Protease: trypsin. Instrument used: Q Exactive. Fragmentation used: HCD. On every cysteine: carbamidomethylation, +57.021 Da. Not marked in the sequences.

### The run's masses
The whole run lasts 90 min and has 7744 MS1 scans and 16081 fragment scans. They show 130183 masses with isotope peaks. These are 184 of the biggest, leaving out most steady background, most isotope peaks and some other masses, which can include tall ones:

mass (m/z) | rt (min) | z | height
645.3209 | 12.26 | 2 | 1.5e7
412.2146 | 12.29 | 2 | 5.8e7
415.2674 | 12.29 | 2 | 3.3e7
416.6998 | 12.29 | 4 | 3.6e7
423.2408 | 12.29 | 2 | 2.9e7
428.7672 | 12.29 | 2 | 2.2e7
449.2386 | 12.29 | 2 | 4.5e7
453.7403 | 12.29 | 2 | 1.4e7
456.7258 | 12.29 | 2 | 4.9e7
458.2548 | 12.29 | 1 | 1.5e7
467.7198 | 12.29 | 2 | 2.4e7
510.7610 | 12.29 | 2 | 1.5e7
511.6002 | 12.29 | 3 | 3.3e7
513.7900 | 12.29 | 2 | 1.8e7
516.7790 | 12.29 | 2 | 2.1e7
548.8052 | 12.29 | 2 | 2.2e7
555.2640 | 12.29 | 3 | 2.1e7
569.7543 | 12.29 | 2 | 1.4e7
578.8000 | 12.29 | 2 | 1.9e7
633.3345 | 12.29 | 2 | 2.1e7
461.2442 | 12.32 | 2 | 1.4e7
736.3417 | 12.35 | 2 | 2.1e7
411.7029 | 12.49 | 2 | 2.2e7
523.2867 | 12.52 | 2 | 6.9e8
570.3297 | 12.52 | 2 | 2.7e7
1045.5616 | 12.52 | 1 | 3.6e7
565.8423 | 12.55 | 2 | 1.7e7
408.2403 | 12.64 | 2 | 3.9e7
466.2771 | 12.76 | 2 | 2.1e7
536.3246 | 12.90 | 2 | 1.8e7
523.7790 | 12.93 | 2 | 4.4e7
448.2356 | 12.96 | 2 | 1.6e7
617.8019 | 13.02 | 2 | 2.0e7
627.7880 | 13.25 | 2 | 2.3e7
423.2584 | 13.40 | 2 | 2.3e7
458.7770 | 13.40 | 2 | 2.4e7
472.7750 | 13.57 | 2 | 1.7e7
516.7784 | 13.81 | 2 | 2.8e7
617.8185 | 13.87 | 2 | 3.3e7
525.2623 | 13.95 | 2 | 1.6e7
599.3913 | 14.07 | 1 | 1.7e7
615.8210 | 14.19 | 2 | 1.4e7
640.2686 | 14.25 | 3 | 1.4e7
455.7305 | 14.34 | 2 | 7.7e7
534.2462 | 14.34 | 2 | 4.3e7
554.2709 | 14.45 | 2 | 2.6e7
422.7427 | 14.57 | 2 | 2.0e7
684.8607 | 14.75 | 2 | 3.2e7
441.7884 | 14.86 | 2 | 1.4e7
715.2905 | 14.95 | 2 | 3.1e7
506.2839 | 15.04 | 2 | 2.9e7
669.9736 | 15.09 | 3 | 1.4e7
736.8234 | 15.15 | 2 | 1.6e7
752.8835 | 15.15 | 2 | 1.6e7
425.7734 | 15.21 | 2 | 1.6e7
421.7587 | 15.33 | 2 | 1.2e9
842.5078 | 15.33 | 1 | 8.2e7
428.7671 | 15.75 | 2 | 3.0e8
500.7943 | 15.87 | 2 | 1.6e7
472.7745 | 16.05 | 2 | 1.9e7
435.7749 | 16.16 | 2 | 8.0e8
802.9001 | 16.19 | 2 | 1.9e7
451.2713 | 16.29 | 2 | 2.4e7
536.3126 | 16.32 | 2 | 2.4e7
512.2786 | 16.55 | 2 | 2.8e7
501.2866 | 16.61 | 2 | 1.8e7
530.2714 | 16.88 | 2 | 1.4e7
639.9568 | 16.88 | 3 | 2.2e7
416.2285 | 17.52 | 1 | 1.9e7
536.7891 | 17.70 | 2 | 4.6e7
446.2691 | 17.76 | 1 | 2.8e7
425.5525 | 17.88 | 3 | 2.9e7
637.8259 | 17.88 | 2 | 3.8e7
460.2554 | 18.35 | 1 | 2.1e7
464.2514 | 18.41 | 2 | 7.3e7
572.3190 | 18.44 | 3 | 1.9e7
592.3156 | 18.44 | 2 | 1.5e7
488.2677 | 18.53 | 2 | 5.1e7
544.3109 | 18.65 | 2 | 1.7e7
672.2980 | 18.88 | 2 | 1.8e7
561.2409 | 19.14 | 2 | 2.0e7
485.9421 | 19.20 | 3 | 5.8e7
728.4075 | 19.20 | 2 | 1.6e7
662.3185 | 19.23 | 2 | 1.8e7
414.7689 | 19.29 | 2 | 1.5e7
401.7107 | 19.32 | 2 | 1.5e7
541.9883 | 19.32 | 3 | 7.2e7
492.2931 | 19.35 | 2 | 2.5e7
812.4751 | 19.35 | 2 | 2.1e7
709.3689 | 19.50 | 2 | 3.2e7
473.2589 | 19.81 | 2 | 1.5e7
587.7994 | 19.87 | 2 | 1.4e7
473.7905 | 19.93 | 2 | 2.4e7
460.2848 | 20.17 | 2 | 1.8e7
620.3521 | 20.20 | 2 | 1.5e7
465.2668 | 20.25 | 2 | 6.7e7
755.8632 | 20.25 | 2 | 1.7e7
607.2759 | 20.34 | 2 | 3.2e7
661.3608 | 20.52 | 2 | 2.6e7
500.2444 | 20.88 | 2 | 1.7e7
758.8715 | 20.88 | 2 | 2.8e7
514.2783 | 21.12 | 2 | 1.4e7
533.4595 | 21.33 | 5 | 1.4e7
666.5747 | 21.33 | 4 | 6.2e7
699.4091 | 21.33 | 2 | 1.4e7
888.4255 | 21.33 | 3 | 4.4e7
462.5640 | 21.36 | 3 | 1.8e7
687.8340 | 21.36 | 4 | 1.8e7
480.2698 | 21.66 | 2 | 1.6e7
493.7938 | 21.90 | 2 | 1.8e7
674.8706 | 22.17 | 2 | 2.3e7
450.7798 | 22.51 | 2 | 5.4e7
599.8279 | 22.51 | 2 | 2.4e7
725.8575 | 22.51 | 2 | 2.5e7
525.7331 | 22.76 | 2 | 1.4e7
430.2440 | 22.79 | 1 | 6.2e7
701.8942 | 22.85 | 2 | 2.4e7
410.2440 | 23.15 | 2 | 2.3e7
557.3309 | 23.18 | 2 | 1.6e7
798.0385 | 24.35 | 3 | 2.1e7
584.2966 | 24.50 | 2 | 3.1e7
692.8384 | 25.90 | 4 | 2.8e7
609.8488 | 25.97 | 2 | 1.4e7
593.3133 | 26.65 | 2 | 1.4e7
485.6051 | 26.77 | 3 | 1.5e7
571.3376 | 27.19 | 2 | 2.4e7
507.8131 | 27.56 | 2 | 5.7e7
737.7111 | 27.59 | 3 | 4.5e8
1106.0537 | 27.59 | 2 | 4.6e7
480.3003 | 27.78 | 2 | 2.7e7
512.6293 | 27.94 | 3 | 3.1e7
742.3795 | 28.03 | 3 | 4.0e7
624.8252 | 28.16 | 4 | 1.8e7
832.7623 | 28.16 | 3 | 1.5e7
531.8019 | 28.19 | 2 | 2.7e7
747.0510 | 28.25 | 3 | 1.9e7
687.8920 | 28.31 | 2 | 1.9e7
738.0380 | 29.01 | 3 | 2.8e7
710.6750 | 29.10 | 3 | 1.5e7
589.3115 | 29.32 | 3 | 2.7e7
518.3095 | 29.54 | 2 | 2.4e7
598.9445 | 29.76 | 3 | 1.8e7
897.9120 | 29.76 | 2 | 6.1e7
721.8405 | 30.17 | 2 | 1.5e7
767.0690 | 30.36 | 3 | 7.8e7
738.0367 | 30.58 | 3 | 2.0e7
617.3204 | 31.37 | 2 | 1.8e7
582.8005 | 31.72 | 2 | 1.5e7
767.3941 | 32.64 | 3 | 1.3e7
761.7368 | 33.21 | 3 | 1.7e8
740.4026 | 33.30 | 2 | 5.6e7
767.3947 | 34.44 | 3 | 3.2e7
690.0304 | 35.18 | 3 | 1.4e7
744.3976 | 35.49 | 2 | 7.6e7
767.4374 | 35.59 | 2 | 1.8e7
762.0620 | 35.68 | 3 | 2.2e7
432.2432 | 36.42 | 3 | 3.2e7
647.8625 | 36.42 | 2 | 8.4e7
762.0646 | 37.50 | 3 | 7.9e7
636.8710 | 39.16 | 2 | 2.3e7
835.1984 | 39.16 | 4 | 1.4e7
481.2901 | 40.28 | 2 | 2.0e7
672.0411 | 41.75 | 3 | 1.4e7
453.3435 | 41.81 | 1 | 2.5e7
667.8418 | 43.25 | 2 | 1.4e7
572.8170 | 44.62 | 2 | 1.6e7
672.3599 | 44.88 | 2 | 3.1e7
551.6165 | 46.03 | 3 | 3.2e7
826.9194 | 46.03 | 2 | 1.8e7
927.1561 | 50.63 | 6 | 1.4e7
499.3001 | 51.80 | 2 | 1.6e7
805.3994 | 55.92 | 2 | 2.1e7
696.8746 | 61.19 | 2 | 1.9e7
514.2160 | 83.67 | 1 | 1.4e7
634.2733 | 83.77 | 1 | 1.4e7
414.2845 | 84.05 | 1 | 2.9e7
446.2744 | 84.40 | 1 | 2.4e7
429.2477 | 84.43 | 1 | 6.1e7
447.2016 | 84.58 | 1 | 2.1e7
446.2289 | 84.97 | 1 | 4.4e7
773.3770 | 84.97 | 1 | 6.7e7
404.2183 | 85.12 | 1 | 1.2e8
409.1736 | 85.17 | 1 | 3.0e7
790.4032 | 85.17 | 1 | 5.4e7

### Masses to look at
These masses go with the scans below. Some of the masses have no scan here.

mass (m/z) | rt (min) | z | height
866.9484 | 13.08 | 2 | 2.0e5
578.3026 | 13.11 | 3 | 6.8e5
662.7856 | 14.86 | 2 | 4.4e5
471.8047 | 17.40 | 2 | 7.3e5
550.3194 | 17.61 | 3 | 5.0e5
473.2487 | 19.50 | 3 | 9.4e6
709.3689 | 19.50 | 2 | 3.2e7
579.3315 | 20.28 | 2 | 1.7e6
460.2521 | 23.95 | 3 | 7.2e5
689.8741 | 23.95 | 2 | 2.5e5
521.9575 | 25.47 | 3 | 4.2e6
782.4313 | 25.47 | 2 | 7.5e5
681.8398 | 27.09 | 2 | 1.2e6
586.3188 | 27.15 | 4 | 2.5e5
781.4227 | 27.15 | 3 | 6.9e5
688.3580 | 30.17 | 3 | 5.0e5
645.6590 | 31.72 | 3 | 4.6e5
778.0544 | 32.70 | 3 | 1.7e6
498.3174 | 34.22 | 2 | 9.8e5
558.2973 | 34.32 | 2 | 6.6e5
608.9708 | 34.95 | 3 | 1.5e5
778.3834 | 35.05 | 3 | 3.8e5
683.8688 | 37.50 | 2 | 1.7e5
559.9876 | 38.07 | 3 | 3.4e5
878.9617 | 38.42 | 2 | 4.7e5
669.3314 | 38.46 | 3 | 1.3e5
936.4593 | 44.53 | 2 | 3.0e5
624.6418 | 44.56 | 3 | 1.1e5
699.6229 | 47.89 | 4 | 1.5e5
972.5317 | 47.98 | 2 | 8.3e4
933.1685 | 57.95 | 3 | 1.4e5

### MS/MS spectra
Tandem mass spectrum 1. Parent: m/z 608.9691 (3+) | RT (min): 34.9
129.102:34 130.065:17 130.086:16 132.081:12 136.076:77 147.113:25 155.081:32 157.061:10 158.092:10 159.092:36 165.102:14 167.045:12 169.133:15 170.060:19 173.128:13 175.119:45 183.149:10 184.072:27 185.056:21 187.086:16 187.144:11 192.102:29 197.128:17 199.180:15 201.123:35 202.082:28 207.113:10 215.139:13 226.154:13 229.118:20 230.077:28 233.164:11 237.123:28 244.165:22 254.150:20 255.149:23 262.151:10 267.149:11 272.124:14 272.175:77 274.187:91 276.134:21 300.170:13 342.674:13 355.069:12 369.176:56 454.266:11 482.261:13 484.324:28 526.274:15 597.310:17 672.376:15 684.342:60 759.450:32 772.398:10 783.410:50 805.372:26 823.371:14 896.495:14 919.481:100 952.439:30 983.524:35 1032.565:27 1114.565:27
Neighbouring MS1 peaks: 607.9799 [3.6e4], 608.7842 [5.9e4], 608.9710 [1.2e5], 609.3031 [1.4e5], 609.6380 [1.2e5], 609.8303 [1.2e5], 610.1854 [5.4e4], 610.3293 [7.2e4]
Labelled peaks: 175.119 is y1 | 274.187 is y2 | 526.274 is y4 | 597.310 is y5 | 684.342 is y6 | 342.674 is y6^2 | 783.410 is y7 | 896.495 is y8 | 983.524 is y9 | 1114.565 is y10 | 230.077 is b2 | 158.092 is y1-NH3 | 202.082 is a2 | 254.150 is internal PGV | 272.124 is internal GVD | 369.176 is internal DPGV | 482.261 is internal PGVDI
Top hit: NDPGVDIMSIVSAHDVR
Confidence in the match: 0.99
Next best: none found

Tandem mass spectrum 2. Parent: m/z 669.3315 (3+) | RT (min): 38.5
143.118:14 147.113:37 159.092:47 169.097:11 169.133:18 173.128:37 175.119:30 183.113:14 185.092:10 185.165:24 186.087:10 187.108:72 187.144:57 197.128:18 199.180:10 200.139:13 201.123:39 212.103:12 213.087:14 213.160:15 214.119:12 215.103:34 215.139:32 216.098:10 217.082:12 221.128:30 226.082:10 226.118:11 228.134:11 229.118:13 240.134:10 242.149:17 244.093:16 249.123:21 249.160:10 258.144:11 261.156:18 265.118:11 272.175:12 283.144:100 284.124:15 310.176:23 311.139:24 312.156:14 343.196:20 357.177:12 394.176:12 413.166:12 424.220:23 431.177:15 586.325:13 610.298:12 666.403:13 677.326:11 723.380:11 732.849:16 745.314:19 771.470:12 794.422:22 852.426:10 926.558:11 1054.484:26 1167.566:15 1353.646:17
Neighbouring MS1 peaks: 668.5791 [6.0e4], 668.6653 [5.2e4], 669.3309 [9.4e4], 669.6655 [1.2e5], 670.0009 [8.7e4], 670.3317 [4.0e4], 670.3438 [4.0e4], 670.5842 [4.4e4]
Labelled peaks: 147.113 is y1 | 310.176 is y2 | 586.325 is y4 | 852.426 is y6 | 1054.484 is y8 | 1167.566 is y9 | 1353.646 is y10 | 677.326 is y10^2 | 311.139 is b2 | 732.849 is y11-NH3^2 | 394.176 is b3-H2O | 283.144 is a2 | 343.196 is internal TLQ | 159.092 is immonium W
Top hit: FYTLQWISDHEYLYK
Confidence in the match: 0.98
Next best: none found

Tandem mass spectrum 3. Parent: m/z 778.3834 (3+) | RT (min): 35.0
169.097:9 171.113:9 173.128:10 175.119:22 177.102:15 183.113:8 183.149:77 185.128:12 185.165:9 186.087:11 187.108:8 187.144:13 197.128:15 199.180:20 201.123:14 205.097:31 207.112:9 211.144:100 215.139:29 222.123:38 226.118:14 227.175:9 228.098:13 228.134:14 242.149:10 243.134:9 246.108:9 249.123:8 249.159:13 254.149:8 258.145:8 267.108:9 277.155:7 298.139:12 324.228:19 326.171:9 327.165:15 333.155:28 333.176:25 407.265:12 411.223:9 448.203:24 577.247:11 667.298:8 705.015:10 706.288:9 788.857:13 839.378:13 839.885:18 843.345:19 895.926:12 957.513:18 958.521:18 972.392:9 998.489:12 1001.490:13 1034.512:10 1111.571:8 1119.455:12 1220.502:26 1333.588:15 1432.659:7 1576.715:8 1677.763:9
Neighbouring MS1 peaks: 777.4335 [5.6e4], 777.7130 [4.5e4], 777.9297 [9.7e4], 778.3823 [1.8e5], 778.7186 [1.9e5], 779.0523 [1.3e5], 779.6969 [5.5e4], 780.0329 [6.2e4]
Labelled peaks: 333.176 is y3 | 448.203 is y4 | 577.247 is y5 | 706.288 is y6 | 843.345 is y7 | 972.392 is y8 | 1119.455 is y9 | 1220.502 is y10 | 1333.588 is y11 | 667.298 is y11^2 | 1432.659 is y12 | 1576.715 is y14 | 788.857 is y14^2 | 1677.763 is y15 | 839.378 is y15^2 | 895.926 is y16^2 | 205.097 is b2 | 333.155 is b3 | 258.145 is y2-H2O | 177.102 is a2 | 228.098 is internal TGS-H2O | 246.108 is internal TGS | 324.228 is internal PLI | 839.885 is y15^2 isotope
Top hit: FGQPLITGSVLTFEHEEN[Deamidated]GEK
Confidence in the match: 0.99
Next best: none found

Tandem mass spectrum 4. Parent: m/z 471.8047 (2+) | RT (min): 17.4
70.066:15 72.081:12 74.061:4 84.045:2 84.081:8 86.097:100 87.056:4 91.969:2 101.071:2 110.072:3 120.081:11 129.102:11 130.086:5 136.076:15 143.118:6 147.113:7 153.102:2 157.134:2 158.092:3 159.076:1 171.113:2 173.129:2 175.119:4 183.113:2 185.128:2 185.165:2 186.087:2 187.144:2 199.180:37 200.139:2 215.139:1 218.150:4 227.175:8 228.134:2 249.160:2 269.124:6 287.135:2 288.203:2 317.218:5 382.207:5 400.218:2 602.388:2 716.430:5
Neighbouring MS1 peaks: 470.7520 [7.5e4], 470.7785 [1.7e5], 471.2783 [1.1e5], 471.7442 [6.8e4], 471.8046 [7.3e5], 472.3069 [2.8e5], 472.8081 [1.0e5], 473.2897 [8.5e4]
Labelled peaks: 147.113 is y1 | 218.150 is y2 | 317.218 is y3 | 602.388 is y6 | 716.430 is y7 | 227.175 is b2 | 129.102 is y1-H2O | 130.086 is y1-NH3 | 200.139 is y2-H2O | 199.180 is a2 | 143.118 is internal VA-CO | 158.092 is internal NA-CO | 171.113 is internal VA | 186.087 is internal NA | 187.144 is internal TI-CO | 215.139 is internal TI | 228.134 is internal LN | 269.124 is internal NAT-H2O | 287.135 is internal NAT | 400.218 is internal LNAT | 72.081 is immonium V | 74.061 is immonium T | 84.081 is immonium K-NH3 | 86.097 is immonium L/I | 87.056 is immonium N
Top hit: LLNATIVAK
Confidence in the match: 0.99
Next best: none found

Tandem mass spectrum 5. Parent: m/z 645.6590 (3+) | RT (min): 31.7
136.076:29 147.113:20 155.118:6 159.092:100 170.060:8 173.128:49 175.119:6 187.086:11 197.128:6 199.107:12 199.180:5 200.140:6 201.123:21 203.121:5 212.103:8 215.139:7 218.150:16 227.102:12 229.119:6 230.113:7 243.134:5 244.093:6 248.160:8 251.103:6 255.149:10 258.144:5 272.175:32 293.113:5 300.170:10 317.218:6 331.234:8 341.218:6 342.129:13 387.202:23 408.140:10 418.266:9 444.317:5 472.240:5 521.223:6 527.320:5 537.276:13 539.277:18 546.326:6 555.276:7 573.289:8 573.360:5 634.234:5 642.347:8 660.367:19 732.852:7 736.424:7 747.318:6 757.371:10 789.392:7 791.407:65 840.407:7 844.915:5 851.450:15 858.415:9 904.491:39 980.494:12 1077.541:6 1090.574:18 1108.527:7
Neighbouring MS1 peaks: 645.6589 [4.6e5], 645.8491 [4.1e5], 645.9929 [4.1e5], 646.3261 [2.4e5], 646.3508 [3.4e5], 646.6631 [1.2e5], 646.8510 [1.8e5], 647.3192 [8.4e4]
Labelled peaks: 147.113 is y1 | 218.150 is y2 | 331.234 is y3 | 444.317 is y4 | 573.360 is y5 | 736.424 is y6 | 851.450 is y7 | 980.494 is y8 | 1077.541 is y9 | 539.277 is y9^2 | 527.320 is b5 | 642.347 is b6 | 757.371 is b7 | 858.415 is b8 | 200.140 is y2-H2O | 201.123 is y2-NH3 | 199.107 is b4-NH3^2 | 840.407 is b8-H2O | 258.144 is a3 | 342.129 is internal PED | 408.140 is internal EDY | 472.240 is internal KLDD | 521.223 is internal DYEL | 634.234 is internal PEDYE | 747.318 is internal PEDYEL | 136.076 is immonium Y
Top hit: DGIKLDDTPEDYELIAK
Confidence in the match: 0.99
Next best: none found

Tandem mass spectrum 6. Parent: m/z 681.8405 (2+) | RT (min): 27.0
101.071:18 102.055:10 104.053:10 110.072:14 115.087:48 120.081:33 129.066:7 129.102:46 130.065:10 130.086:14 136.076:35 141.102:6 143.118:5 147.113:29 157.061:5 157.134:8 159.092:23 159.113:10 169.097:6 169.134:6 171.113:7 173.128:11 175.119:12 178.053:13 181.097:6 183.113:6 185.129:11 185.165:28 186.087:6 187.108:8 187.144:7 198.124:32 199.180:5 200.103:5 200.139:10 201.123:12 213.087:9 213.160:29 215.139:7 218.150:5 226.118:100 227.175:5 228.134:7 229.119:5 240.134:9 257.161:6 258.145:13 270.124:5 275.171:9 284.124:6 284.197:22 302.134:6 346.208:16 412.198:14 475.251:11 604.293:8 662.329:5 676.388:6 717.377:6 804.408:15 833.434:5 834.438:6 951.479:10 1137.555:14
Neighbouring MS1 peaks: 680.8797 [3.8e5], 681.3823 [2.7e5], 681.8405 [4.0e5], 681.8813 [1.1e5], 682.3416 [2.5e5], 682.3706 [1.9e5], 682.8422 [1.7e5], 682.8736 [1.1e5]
Labelled peaks: 147.113 is y1 | 275.171 is y2 | 346.208 is y3 | 475.251 is y4 | 604.293 is y5 | 717.377 is y6 | 804.408 is y7 | 951.479 is y8 | 1137.555 is y9 | 226.118 is b2 | 412.198 is b3 | 129.102 is y1-H2O | 130.086 is y1-NH3 | 257.161 is y2-H2O | 258.145 is y2-NH3 | 198.124 is a2 | 101.071 is immonium Q | 102.055 is immonium E | 120.081 is immonium F | 159.092 is immonium W
Top hit: PQWFSIEEAQK
Confidence in the match: 0.99
Next best: none found

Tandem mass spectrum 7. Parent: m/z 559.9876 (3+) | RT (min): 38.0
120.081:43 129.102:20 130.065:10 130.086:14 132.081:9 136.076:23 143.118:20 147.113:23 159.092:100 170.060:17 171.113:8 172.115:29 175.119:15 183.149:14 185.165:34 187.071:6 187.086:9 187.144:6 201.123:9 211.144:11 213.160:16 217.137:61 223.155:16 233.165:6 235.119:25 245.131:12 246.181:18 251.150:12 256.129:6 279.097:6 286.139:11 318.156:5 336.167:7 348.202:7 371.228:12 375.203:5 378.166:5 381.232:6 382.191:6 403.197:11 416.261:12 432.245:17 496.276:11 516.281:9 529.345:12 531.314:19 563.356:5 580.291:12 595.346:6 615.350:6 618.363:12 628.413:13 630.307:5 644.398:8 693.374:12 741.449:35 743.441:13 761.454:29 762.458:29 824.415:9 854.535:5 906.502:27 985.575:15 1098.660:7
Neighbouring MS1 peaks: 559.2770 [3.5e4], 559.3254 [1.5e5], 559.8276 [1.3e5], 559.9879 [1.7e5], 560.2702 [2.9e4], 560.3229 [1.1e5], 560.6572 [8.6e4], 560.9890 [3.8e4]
Labelled peaks: 147.113 is y1 | 246.181 is y2 | 432.245 is y4 | 531.314 is y5 | 644.398 is y6 | 741.449 is y7 | 371.228 is y7^2 | 854.535 is y8 | 985.575 is y9 | 1098.660 is y10 | 618.363 is y11^2 | 245.131 is b2 | 580.291 is b5 | 693.374 is b6 | 824.415 is b7 | 129.102 is y1-H2O | 130.086 is y1-NH3 | 217.137 is a2 | 286.139 is internal VGE | 318.156 is internal TPH-H2O | 336.167 is internal TPH | 348.202 is internal PHI | 382.191 is internal HIM | 496.276 is internal PLVGE | 595.346 is internal PLVGEV
Top hit: MITPHIMIPLVGEVK
Confidence in the match: 0.99
Next best: none found

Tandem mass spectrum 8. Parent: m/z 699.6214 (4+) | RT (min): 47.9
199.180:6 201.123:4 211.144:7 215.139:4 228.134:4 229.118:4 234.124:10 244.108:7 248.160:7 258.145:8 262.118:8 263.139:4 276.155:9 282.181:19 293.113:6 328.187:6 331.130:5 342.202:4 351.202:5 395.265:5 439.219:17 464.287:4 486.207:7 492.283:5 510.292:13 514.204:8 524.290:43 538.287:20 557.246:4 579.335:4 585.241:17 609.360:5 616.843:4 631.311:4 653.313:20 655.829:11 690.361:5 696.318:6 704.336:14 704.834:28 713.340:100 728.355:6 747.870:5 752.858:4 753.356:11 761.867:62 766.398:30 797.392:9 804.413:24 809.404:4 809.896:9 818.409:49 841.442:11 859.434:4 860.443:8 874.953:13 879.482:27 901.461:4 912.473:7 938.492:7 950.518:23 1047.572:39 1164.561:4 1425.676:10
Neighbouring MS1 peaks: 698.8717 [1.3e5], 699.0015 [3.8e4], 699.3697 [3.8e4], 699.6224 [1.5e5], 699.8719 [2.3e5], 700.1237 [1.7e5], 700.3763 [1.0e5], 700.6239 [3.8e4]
Labelled peaks: 276.155 is y2 | 439.219 is y3 | 538.287 is y4 | 653.313 is y5 | 766.398 is y6 | 879.482 is y7 | 950.518 is y8 | 1047.572 is y9 | 524.290 is y9^2 | 262.118 is b2 | 514.204 is b4 | 585.241 is b5 | 797.392 is b7 | 655.829 is b11^2 | 1425.676 is b12 | 713.340 is b12^2 | 761.867 is b13^2 | 818.409 is b14^2 | 874.953 is b15^2 | 258.145 is y2-H2O | 244.108 is b2-H2O | 704.336 is b12-H2O^2 | 704.834 is b12-NH3^2 | 752.858 is b13-H2O^2 | 753.356 is b13-NH3^2 | 809.404 is b14-H2O^2 | 809.896 is b14-NH3^2 | 234.124 is a2 | 486.207 is a4 | 557.246 is a5 | 201.123 is internal LD-CO | 211.144 is internal PL | 229.118 is internal LD | 263.139 is internal VY | 282.181 is internal LPA | 293.113 is internal YE | 328.187 is internal LDV | 342.202 is internal ILD | 395.265 is internal LLPA | 510.292 is internal PAILD | 609.360 is internal PAILDV
Top hit: NFDHALVLREDDPLLPAILDVYEK
Confidence in the match: 0.99
Next best: none found

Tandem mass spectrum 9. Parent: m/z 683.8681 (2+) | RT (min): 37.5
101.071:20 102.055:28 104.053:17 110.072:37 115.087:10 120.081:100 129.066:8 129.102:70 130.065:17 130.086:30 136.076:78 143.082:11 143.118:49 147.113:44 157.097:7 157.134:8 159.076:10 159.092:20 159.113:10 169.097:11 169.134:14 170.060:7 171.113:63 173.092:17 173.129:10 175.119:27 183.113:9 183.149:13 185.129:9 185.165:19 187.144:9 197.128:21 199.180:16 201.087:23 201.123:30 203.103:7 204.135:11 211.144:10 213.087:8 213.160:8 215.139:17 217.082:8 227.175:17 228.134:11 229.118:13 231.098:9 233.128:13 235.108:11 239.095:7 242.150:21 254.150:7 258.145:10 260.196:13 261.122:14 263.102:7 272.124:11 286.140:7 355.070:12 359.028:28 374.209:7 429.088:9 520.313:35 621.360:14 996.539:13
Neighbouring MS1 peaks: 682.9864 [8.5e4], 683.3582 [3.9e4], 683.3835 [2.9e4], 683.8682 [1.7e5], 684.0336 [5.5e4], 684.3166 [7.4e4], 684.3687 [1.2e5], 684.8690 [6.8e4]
Labelled peaks: 147.113 is y1 | 260.196 is y2 | 520.313 is y4 | 621.360 is y5 | 996.539 is y8 | 171.113 is b2 | 242.150 is b3 | 129.102 is y1-H2O | 130.086 is y1-NH3 | 143.118 is a2 | 272.124 is internal AAE | 374.209 is internal PYL | 102.055 is immonium E | 120.081 is immonium F | 136.076 is immonium Y
Top hit: VAAEFDITPYLK
Confidence in the match: 0.99
Next best: none found

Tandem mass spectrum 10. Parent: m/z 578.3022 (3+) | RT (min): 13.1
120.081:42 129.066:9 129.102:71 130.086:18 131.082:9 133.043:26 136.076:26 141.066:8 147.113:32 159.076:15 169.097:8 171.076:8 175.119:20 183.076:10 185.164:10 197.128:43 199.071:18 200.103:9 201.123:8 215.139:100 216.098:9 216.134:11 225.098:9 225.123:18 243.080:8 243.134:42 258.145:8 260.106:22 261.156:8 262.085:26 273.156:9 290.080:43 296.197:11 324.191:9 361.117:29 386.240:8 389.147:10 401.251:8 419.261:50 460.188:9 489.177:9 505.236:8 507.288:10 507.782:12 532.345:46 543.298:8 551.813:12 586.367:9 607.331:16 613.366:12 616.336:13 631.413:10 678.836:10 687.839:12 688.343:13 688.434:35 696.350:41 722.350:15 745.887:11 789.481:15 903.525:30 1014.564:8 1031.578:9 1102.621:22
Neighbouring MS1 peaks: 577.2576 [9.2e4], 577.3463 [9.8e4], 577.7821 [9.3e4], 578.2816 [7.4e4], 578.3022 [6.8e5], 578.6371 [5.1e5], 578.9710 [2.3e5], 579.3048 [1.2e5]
Labelled peaks: 147.113 is y1 | 419.261 is y4 | 532.345 is y5 | 631.413 is y6 | 688.434 is y7 | 789.481 is y8 | 903.525 is y9 | 1031.578 is y10 | 1102.621 is y11 | 551.813 is y11^2 | 616.336 is y12^2 | 696.350 is y13^2 | 745.887 is y14^2 | 243.134 is b2 | 129.102 is y1-H2O | 130.086 is y1-NH3 | 401.251 is y4-H2O | 386.240 is y8-H2O^2 | 1014.564 is y10-NH3 | 507.288 is y10-H2O^2 | 507.782 is y10-NH3^2 | 543.298 is y11-NH3^2 | 607.331 is y12-H2O^2 | 687.839 is y13-NH3^2 | 225.123 is b2-H2O | 324.191 is b3-H2O | 215.139 is a2 | 131.082 is internal TG-CO | 141.066 is internal TG-H2O | 159.076 is internal TG | 200.103 is internal AQ | 216.098 is internal NT | 216.134 is internal SK | 258.145 is internal TGV | 260.106 is internal VC | 262.085 is internal CE-CO | 273.156 is internal GSK | 290.080 is internal CE | 361.117 is internal CEA | 389.147 is internal VCE | 460.188 is internal VCEA | 489.177 is internal CEAQ | 133.043 is immonium C(cam) | 688.343 is y13-NH3^2 isotope
Top hit: ELVCEAQNTGVIGSKK
Confidence in the match: 0.99
Next best: none found

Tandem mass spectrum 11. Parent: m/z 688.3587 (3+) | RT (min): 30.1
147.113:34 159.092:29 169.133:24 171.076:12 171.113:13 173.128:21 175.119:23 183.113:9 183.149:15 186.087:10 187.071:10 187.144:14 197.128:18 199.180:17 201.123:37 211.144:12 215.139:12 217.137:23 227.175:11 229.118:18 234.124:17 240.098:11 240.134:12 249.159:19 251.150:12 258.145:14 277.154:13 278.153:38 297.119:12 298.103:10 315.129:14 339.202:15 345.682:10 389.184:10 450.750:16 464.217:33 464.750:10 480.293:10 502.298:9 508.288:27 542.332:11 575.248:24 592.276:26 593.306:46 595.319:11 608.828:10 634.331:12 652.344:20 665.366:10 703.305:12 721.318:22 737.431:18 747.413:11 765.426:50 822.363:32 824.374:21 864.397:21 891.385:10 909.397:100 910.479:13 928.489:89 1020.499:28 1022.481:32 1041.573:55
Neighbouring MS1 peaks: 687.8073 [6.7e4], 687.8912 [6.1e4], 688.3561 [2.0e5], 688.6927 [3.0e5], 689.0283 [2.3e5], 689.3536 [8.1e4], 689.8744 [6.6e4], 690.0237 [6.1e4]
Labelled peaks: 147.113 is y1 | 278.153 is y2 | 464.217 is y4 | 592.276 is y5 | 721.318 is y6 | 822.363 is y7 | 909.397 is y8 | 1022.481 is y9 | 258.145 is b3 | 508.288 is b5 | 595.319 is b6 | 652.344 is b7 | 765.426 is b8 | 928.489 is b9 | 464.750 is b9^2 | 1041.573 is b10 | 389.184 is y3-H2O | 575.248 is y5-NH3 | 703.305 is y6-H2O | 891.385 is y8-H2O | 240.134 is b3-H2O | 634.331 is b7-H2O | 747.413 is b8-H2O | 910.479 is b9-H2O | 480.293 is a5 | 737.431 is a8 | 171.113 is internal GI | 173.128 is internal SI-CO | 183.113 is internal SI-H2O | 186.087 is internal QG | 187.071 is internal GE | 199.180 is internal IL-CO | 201.123 is internal SI | 227.175 is internal IL | 249.159 is internal IY-CO | 251.150 is internal LH | 277.154 is internal IY | 297.119 is internal EQG-H2O | 315.129 is internal EQG
Top hit: GSILHSGIYLLSTEQGEMK
Confidence in the match: 0.99
Next best: none found

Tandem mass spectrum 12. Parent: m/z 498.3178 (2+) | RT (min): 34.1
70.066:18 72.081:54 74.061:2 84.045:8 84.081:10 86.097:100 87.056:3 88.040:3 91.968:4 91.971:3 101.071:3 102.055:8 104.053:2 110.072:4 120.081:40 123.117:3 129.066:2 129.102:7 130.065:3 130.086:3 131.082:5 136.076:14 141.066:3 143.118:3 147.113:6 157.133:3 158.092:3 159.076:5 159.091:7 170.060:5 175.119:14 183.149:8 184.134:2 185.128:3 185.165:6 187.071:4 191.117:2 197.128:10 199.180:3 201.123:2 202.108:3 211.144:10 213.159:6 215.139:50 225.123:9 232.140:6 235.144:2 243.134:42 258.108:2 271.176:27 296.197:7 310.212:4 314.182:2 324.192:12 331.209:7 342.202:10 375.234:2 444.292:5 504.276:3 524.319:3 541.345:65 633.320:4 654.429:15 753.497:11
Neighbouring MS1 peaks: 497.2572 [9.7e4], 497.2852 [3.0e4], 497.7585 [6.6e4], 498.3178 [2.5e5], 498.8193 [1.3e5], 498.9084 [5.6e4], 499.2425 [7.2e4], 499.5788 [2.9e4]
Labelled peaks: 175.119 is y1 | 232.140 is y2 | 331.209 is y3 | 444.292 is y4 | 541.345 is y5 | 271.176 is y5^2 | 654.429 is y6 | 753.497 is y7 | 243.134 is b2 | 342.202 is b3 | 158.092 is y1-NH3 | 314.182 is y3-NH3 | 524.319 is y5-NH3 | 225.123 is b2-H2O | 324.192 is b3-H2O | 102.055 is a1 | 215.139 is a2 | 183.149 is internal LP-CO | 185.165 is internal LV-CO | 211.144 is internal LP | 213.159 is internal LV | 310.212 is internal VLP | 70.066 is immonium P | 72.081 is immonium V | 84.045 is immonium E-H2O | 86.097 is immonium L/I
Top hit: ELVLPLVGR
Confidence in the match: 0.99
Next best: none found

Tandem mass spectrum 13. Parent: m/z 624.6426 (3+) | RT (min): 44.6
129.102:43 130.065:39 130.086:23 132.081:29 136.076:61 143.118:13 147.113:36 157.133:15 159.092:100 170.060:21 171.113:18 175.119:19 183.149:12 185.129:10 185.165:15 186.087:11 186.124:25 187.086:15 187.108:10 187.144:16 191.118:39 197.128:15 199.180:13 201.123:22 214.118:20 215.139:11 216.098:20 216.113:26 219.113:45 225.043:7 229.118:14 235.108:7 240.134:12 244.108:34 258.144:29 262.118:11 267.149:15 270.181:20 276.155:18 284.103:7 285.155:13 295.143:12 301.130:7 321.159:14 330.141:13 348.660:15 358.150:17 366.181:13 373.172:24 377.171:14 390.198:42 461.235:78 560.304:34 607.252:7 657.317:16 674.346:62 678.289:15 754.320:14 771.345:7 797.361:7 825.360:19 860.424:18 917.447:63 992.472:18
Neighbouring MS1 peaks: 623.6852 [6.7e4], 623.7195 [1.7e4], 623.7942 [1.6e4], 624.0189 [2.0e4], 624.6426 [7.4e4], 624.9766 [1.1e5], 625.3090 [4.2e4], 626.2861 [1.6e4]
Labelled peaks: 147.113 is y1 | 276.155 is y2 | 390.198 is y3 | 461.235 is y4 | 560.304 is y5 | 674.346 is y6 | 860.424 is y7 | 917.447 is y8 | 219.113 is b2 | 366.181 is b3 | 771.345 is b7 | 129.102 is y1-H2O | 130.086 is y1-NH3 | 258.144 is y2-H2O | 373.172 is y3-NH3 | 187.086 is y3-NH3^2 | 657.317 is y6-NH3 | 754.320 is b7-NH3 | 825.360 is b8-NH3 | 191.118 is a2 | 143.118 is internal IG-CO | 157.133 is internal AI-CO | 171.113 is internal IG | 185.129 is internal AI | 186.087 is internal AN | 186.124 is internal NV-CO | 214.118 is internal NV | 216.098 is internal SGA | 216.113 is internal GW-CO | 244.108 is internal GW | 262.118 is internal FN | 267.149 is internal FF-CO | 285.155 is internal NVA | 295.143 is internal FF | 301.130 is internal WN | 330.141 is internal NSGA | 358.150 is internal GWN | 159.092 is immonium W
Top hit: FAFFNSGAIGWNVANEK
Confidence in the match: 0.99
Next best: none found

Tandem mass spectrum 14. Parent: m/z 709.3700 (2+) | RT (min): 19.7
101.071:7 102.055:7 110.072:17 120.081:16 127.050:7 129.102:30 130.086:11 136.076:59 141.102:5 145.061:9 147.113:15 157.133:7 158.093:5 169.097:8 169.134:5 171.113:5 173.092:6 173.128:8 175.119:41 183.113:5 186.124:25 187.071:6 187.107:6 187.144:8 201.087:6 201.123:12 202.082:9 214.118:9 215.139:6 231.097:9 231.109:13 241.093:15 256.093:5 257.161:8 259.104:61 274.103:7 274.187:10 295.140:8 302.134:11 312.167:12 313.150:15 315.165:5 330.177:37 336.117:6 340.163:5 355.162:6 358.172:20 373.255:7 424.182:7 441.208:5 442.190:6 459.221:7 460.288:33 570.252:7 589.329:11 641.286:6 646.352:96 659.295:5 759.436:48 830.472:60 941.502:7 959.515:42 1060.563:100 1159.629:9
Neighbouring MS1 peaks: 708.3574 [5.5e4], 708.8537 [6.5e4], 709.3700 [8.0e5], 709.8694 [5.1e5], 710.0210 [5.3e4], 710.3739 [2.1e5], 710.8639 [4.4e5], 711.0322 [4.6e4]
Labelled peaks: 175.119 is y1 | 274.187 is y2 | 373.255 is y3 | 460.288 is y4 | 589.329 is y5 | 646.352 is y6 | 759.436 is y7 | 830.472 is y8 | 959.515 is y9 | 1060.563 is y10 | 1159.629 is y11 | 145.061 is b2 | 259.104 is b3 | 358.172 is b4 | 459.221 is b5 | 659.295 is b7 | 158.093 is y1-NH3 | 257.161 is y2-NH3 | 941.502 is y9-H2O | 127.050 is b2-H2O | 241.093 is b3-H2O | 340.163 is b4-H2O | 441.208 is b5-H2O | 442.190 is b5-NH3 | 570.252 is b6-H2O | 641.286 is b7-H2O | 231.109 is a3 | 330.177 is a4 | 169.097 is internal SV-H2O | 171.113 is internal IG | 173.092 is internal EA-CO | 173.128 is internal VT-CO | 183.113 is internal VT-H2O | 186.124 is internal NV-CO | 187.071 is internal GE | 187.107 is internal SV | 201.087 is internal EA | 201.123 is internal VT | 202.082 is internal SN | 214.118 is internal NV | 231.097 is internal TE | 256.093 is internal GES-H2O | 274.103 is internal GES | 302.134 is internal TEA | 315.165 is internal NVT | 102.055 is immonium E
Top hit: GSNVTEAIGESVVR
Confidence in the match: 0.99
Next best: none found

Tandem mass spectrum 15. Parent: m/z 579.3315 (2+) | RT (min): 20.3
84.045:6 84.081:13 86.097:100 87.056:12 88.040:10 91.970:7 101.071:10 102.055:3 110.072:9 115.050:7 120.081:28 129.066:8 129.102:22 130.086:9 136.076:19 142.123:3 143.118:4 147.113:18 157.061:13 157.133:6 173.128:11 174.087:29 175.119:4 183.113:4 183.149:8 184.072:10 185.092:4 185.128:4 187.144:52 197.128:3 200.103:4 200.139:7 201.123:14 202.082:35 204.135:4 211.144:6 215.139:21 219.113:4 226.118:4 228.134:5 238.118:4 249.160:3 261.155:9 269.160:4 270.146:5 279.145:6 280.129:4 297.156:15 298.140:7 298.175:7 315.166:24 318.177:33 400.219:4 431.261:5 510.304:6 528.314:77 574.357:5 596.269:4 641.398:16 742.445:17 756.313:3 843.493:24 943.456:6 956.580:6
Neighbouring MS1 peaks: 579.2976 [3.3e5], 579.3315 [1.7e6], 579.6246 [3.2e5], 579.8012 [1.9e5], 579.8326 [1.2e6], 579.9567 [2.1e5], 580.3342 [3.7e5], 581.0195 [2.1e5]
Labelled peaks: 147.113 is y1 | 204.135 is y2 | 261.155 is y3 | 318.177 is y4 | 431.261 is y5 | 528.314 is y6 | 641.398 is y7 | 742.445 is y8 | 843.493 is y9 | 956.580 is y10 | 202.082 is b2 | 315.166 is b3 | 129.102 is y1-H2O | 130.086 is y1-NH3 | 184.072 is b2-H2O | 297.156 is b3-H2O | 298.140 is b3-NH3 | 87.056 is a1 | 174.087 is a2 | 115.050 is internal GG | 173.128 is internal SL-CO | 183.113 is internal SL-H2O | 183.149 is internal LP-CO | 187.144 is internal LT-CO | 197.128 is internal LT-H2O | 201.123 is internal SL | 211.144 is internal LP | 215.139 is internal LT | 228.134 is internal IGG | 84.081 is immonium K-NH3 | 86.097 is immonium L/I
Top hit: NSLTTLPIGGGK
Confidence in the match: 0.99
Next best: none found

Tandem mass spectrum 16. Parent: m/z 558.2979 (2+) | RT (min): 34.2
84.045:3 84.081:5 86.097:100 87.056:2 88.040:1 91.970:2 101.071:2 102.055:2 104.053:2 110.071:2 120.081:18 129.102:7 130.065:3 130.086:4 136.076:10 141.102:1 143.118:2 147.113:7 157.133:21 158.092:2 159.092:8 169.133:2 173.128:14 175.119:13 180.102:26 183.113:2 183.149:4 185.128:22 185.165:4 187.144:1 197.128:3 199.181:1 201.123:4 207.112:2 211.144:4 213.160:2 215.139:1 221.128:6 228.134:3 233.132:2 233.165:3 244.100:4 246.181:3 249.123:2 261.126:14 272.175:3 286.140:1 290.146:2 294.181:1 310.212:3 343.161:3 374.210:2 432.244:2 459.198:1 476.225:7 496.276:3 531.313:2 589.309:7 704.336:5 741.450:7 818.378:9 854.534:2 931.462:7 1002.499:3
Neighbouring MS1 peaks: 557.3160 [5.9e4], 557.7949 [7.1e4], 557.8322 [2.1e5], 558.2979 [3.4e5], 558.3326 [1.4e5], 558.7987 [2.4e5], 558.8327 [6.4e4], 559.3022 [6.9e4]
Labelled peaks: 175.119 is y1 | 290.146 is y2 | 476.225 is y3 | 589.309 is y4 | 704.336 is y5 | 818.378 is y6 | 931.462 is y7 | 1002.499 is y8 | 185.128 is b2 | 158.092 is y1-NH3 | 459.198 is y3-NH3 | 157.133 is a2 | 228.134 is internal LN | 343.161 is internal LND | 86.097 is immonium L/I | 87.056 is immonium N | 88.040 is immonium D | 159.092 is immonium W
Top hit: IALNDLWDR
Confidence in the match: 0.99
Next best: none found

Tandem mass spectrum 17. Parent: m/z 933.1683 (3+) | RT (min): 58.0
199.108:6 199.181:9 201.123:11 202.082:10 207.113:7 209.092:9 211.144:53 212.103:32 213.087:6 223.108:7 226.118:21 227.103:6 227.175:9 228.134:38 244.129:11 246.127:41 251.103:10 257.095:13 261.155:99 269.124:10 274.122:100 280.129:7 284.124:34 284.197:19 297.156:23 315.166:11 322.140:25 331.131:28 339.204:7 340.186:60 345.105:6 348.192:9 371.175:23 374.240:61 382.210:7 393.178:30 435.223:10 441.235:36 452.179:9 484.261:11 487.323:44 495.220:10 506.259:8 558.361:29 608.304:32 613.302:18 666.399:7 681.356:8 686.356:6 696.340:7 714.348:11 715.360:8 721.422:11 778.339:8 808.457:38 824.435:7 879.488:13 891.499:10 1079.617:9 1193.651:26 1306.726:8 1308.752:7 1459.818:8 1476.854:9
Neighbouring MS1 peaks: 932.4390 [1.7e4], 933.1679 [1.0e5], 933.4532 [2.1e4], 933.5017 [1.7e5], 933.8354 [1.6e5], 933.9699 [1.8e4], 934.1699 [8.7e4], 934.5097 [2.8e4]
Labelled peaks: 261.155 is y2 | 374.240 is y3 | 487.323 is y4 | 558.361 is y5 | 721.422 is y6 | 808.457 is y7 | 879.488 is y8 | 1079.617 is y10 | 1193.651 is y11 | 1306.726 is y12 | 1476.854 is y14 | 274.122 is b2 | 371.175 is b3 | 484.261 is b4 | 613.302 is b5 | 714.348 is b6 | 244.129 is y2-NH3 | 1459.818 is y14-NH3 | 696.340 is b6-H2O | 246.127 is a2 | 686.356 is a6 | 199.108 is internal TP | 199.181 is internal LI-CO | 201.123 is internal SL | 202.082 is internal NS | 209.092 is internal PE-H2O | 211.144 is internal PI | 212.103 is internal PN | 223.108 is internal SY-CO | 227.103 is internal PE | 227.175 is internal LI | 228.134 is internal NI | 251.103 is internal SY | 269.124 is internal GPN | 284.124 is internal PEG | 284.197 is internal IGL | 297.156 is internal INS-H2O | 315.166 is internal INS | 322.140 is internal ASY | 340.186 is internal PIE | 348.192 is internal YAI | 382.210 is internal GPNI | 393.178 is internal ASYA | 435.223 is internal LASY | 441.235 is internal PIET | 495.220 is internal PEGPN | 608.304 is internal PEGPNI
Top hit: LCPIETPEGPNIGLINSLASYAIINK
Confidence in the match: 0.99
Next best: none found

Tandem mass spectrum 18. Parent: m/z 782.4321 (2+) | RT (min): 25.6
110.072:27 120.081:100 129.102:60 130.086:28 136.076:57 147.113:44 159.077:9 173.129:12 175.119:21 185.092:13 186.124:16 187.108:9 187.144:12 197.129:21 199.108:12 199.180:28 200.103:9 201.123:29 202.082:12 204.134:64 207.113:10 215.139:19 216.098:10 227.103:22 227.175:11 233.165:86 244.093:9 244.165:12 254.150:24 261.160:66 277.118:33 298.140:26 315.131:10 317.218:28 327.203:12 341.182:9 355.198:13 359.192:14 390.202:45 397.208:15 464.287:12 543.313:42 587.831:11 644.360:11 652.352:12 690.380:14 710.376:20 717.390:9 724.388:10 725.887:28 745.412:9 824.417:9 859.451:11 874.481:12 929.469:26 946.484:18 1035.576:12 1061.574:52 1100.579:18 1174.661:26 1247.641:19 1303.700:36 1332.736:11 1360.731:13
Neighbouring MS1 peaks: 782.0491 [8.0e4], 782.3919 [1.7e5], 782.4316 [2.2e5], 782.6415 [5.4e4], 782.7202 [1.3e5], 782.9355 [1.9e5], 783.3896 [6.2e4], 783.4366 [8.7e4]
Labelled peaks: 147.113 is y1 | 204.134 is y2 | 317.218 is y3 | 464.287 is y4 | 690.380 is y6 | 1061.574 is y9 | 1174.661 is y10 | 587.831 is y10^2 | 1303.700 is y11 | 652.352 is y11^2 | 725.887 is y12^2 | 261.160 is b2 | 390.202 is b3 | 874.481 is b7 | 1100.579 is b9 | 1247.641 is b10 | 1360.731 is b11 | 129.102 is y1-H2O | 130.086 is y1-NH3 | 186.124 is y2-H2O | 187.108 is y2-NH3 | 233.165 is a2 | 1332.736 is a11 | 173.129 is internal IS-CO | 199.108 is internal PE-CO | 201.123 is internal IS | 216.098 is internal SQ | 227.103 is internal PE | 277.118 is internal FE | 120.081 is immonium F
Top hit: IFEISQRPEFLGK
Confidence in the match: 0.99
Next best: none found
Apparently also in the isolation window: ASISPSGLYSNSSFSNTTPEAVK (3+, m/z 782.05): 159.077 is b2 | 359.192 is b4 | 543.313 is y5 | 644.360 is y6 | 745.412 is y7 | 859.451 is y8 | 946.484 is y9

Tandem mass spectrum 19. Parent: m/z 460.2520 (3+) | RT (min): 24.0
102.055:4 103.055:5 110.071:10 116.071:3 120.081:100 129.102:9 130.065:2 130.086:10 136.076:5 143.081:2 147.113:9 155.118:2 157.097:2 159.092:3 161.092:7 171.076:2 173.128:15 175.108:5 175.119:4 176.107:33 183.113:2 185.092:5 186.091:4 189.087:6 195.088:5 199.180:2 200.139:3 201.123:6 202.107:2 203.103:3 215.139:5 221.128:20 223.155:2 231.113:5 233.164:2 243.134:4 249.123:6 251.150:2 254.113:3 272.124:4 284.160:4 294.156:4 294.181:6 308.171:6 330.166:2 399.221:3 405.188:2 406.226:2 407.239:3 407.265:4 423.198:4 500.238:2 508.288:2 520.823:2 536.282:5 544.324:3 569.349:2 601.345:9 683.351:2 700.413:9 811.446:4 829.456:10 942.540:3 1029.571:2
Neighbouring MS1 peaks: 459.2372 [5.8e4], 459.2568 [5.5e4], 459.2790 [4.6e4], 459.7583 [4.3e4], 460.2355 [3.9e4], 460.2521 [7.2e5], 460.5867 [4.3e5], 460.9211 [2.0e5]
Labelled peaks: 147.113 is y1 | 294.181 is y2 | 407.265 is y3 | 544.324 is y4 | 601.345 is y5 | 700.413 is y6 | 829.456 is y7 | 942.540 is y8 | 1029.571 is y9 | 249.123 is b2 | 129.102 is y1-H2O | 130.086 is y1-NH3 | 811.446 is y7-H2O | 406.226 is y7-H2O^2 | 231.113 is b2-H2O | 221.128 is a2 | 157.097 is internal VG | 161.092 is internal TS-CO | 171.076 is internal TS-H2O | 173.128 is internal SI-CO | 175.108 is internal TT-CO | 183.113 is internal SI-H2O | 185.092 is internal TT-H2O | 189.087 is internal TS | 195.088 is internal GH | 201.123 is internal SI | 203.103 is internal TT | 215.139 is internal IE-CO | 223.155 is internal HI-CO | 243.134 is internal IE | 251.150 is internal HI | 294.156 is internal VGH | 308.171 is internal GHI | 330.166 is internal SIE | 399.221 is internal IEVG | 407.239 is internal VGHI | 423.198 is internal EVGH | 102.055 is immonium E | 110.071 is immonium H | 120.081 is immonium F
Top hit: FTTSIEVGHIFK
Confidence in the match: 0.99
Next best: none found

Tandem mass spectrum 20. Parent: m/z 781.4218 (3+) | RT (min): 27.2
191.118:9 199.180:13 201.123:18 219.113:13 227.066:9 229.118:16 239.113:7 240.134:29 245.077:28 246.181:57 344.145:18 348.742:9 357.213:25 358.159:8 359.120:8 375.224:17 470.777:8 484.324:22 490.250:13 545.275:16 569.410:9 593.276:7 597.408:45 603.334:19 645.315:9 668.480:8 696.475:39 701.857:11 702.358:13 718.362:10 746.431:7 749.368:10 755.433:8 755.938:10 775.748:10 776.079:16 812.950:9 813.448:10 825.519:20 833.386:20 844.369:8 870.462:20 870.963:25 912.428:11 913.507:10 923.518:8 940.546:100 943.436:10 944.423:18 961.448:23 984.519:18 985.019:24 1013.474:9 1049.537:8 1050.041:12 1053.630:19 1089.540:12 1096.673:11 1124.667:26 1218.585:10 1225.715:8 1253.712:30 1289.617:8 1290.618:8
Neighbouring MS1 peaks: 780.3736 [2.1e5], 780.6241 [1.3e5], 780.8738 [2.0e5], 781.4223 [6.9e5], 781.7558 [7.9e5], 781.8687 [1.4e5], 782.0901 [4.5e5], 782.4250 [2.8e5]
Labelled peaks: 246.181 is y2 | 375.224 is y3 | 490.250 is y4 | 603.334 is y5 | 718.362 is y6 | 833.386 is y7 | 961.448 is y8 | 1089.540 is y9 | 545.275 is y9^2 | 1218.585 is y10 | 1289.617 is y11 | 645.315 is y11^2 | 701.857 is y12^2 | 484.324 is b4 | 597.408 is b5 | 696.475 is b6 | 348.742 is b6^2 | 825.519 is b7 | 940.546 is b8 | 470.777 is b8^2 | 1053.630 is b9 | 1124.667 is b10 | 1253.712 is b11 | 755.433 is b13^2 | 812.950 is b14^2 | 870.462 is b15^2 | 984.519 is b17^2 | 357.213 is y3-H2O | 943.436 is y8-H2O | 944.423 is y8-NH3 | 923.518 is b8-NH3 | 746.431 is b13-H2O^2 | 569.410 is a5 | 668.480 is a6 | 1096.673 is a10 | 1225.715 is a11 | 775.748 is parent-NH3^3 | 201.123 is internal VE-CO | 227.066 is internal ED-H2O | 229.118 is internal VE | 245.077 is internal ED | 344.145 is internal VED | 358.159 is internal EDL | 359.120 is internal QDD | 702.358 is y12^2 isotope | 755.938 is b13^2 isotope | 776.079 is parent-NH3^3 isotope | 813.448 is b14^2 isotope | 870.963 is b15^2 isotope | 985.019 is b17^2 isotope | 1290.618 is y11 isotope
Top hit: RLTILVEDLAEKQDDIDEVK
Confidence in the match: 0.99
Next best: none found

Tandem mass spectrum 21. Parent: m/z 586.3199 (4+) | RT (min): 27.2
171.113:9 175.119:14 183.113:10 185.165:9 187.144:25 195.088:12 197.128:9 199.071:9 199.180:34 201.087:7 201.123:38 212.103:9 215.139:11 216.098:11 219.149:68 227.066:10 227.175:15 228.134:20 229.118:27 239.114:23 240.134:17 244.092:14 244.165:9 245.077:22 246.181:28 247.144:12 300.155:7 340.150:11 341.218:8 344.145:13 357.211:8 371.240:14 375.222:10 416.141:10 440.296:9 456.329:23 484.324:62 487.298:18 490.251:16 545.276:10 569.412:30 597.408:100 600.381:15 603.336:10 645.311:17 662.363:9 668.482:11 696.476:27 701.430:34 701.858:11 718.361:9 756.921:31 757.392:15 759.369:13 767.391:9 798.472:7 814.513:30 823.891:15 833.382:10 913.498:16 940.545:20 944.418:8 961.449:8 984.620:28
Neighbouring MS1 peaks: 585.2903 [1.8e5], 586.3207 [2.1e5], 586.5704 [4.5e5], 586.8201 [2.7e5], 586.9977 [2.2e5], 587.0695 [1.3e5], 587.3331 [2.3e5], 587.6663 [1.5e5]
Same neutral mass as scan 20, at another charge and at about the same time. Recurring here: scan 20's y4, y5, y6, y7, y8, y9^2, y11^2 and y12^2.
Labelled peaks: 246.181 is y2 | 375.222 is y3 | 490.251 is y4 | 603.336 is y5 | 718.361 is y6 | 833.382 is y7 | 961.449 is y8 | 545.276 is y9^2 | 645.311 is y11^2 | 701.858 is y12^2 | 759.369 is y13^2 | 823.891 is y14^2 | 371.240 is b3 | 484.324 is b4 | 597.408 is b5 | 696.476 is b6 | 940.545 is b8 | 357.211 is y3-H2O | 944.418 is y8-NH3 | 456.329 is a4 | 569.412 is a5 | 668.482 is a6 | 300.155 is internal DLA | 344.145 is internal VED
Top hit: RLTILVEDLAEKQDDIDEVK
Confidence in the match: 0.99
Next best: none found

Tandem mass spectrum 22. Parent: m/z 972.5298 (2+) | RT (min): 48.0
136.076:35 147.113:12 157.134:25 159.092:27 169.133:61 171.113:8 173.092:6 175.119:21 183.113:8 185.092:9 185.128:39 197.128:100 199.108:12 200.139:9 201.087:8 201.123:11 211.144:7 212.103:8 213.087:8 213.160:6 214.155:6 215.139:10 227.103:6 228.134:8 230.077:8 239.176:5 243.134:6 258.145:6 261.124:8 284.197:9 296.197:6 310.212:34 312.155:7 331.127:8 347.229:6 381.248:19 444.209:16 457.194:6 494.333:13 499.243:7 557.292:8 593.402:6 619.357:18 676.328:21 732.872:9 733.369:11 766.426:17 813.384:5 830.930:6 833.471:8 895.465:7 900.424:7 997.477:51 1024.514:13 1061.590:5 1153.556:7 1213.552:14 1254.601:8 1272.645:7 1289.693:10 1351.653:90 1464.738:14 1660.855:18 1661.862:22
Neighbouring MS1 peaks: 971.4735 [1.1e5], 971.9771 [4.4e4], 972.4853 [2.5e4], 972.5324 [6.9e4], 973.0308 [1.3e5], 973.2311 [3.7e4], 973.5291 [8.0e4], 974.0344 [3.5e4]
Labelled peaks: 175.119 is y1 | 619.357 is y5 | 766.426 is y6 | 895.465 is y7 | 1024.514 is y8 | 1153.556 is y9 | 185.128 is b2 | 494.333 is b5 | 157.134 is a2 | 136.076 is immonium Y
Top hit: ALLPVLPSEEEFPYAIR
Confidence in the match: 0.99
Next best: none found

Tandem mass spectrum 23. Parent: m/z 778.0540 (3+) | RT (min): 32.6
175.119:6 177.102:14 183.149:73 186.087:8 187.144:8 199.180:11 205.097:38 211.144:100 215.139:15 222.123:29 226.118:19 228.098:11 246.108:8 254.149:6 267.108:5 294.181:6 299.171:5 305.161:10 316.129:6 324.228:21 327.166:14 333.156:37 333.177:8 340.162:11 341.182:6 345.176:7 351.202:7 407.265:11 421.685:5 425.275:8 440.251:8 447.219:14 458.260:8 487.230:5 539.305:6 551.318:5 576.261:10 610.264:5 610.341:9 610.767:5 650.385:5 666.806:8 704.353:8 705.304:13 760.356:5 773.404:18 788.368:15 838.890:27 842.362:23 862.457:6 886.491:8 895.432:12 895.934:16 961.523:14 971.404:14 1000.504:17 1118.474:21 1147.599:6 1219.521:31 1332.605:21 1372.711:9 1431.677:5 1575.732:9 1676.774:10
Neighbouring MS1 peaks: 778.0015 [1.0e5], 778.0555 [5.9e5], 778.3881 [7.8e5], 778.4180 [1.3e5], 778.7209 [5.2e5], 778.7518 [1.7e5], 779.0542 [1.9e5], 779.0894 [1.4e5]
Relative to scan 3, this peptide measures about 0.99 Da lighter. Shared peaks include that scan's b2, b3 and y3. Moved by the same mass: that scan's y4 to 447.219, y5 to 576.261, y6 to 705.304, y7 to 842.362, y8 to 971.404.
Labelled peaks: 333.177 is y3 | 447.219 is y4 | 576.261 is y5 | 705.304 is y6 | 842.362 is y7 | 421.685 is y7^2 | 971.404 is y8 | 1118.474 is y9 | 1219.521 is y10 | 610.264 is y10^2 | 1332.605 is y11 | 666.806 is y11^2 | 1431.677 is y12 | 1575.732 is y14 | 788.368 is y14^2 | 1676.774 is y15 | 838.890 is y15^2 | 895.432 is y16^2 | 205.097 is b2 | 333.156 is b3 | 316.129 is b3-NH3 | 177.102 is a2 | 305.161 is a3 | 183.149 is internal PL-CO | 186.087 is internal GQ | 187.144 is internal IT-CO | 211.144 is internal PL | 215.139 is internal IT | 226.118 is internal QP | 228.098 is internal TGS-H2O | 246.108 is internal TGS | 267.108 is internal EH | 324.228 is internal PLI | 345.176 is internal TGSV | 425.275 is internal PLIT | 610.767 is y10^2 isotope | 895.934 is y16^2 isotope
Top hit: FGQPLITGSVLTFEHEENGEK
Confidence in the match: 0.99
Next best: none found

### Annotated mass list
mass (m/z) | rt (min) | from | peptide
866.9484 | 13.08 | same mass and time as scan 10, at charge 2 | ELVCEAQNTGVIGSKK
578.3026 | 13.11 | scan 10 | ELVCEAQNTGVIGSKK
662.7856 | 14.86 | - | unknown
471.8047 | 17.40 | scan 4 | LLNATIVAK
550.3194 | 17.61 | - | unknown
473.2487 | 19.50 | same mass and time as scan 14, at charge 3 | GSNVTEAIGESVVR
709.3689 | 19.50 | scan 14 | GSNVTEAIGESVVR
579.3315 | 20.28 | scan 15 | NSLTTLPIGGGK
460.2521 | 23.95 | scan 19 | FTTSIEVGHIFK
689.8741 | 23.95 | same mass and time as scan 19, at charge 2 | FTTSIEVGHIFK
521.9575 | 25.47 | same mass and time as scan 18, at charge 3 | IFEISQRPEFLGK
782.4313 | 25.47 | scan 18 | IFEISQRPEFLGK
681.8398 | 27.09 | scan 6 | PQWFSIEEAQK
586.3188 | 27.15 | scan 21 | RLTILVEDLAEKQDDIDEVK
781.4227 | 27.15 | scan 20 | RLTILVEDLAEKQDDIDEVK
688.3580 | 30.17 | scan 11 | GSILHSGIYLLSTEQGEMK
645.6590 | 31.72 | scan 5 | DGIKLDDTPEDYELIAK
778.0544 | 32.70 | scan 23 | FGQPLITGSVLTFEHEENGEK
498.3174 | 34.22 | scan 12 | ELVLPLVGR
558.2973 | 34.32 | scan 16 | IALNDLWDR
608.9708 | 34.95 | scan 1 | NDPGVDIMSIVSAHDVR
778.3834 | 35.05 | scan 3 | FGQPLITGSVLTFEHEEN[Deamidated]GEK
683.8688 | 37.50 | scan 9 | VAAEFDITPYLK
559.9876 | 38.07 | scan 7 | MITPHIMIPLVGEVK
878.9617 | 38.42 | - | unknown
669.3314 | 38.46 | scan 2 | FYTLQWISDHEYLYK
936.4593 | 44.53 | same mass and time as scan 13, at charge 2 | FAFFNSGAIGWNVANEK
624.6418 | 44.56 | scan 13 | FAFFNSGAIGWNVANEK
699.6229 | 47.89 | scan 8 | NFDHALVLREDDPLLPAILDVYEK
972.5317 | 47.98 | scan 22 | ALLPVLPSEEEFPYAIR
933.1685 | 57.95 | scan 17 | LCPIETPEGPNIGLINSLASYAIINK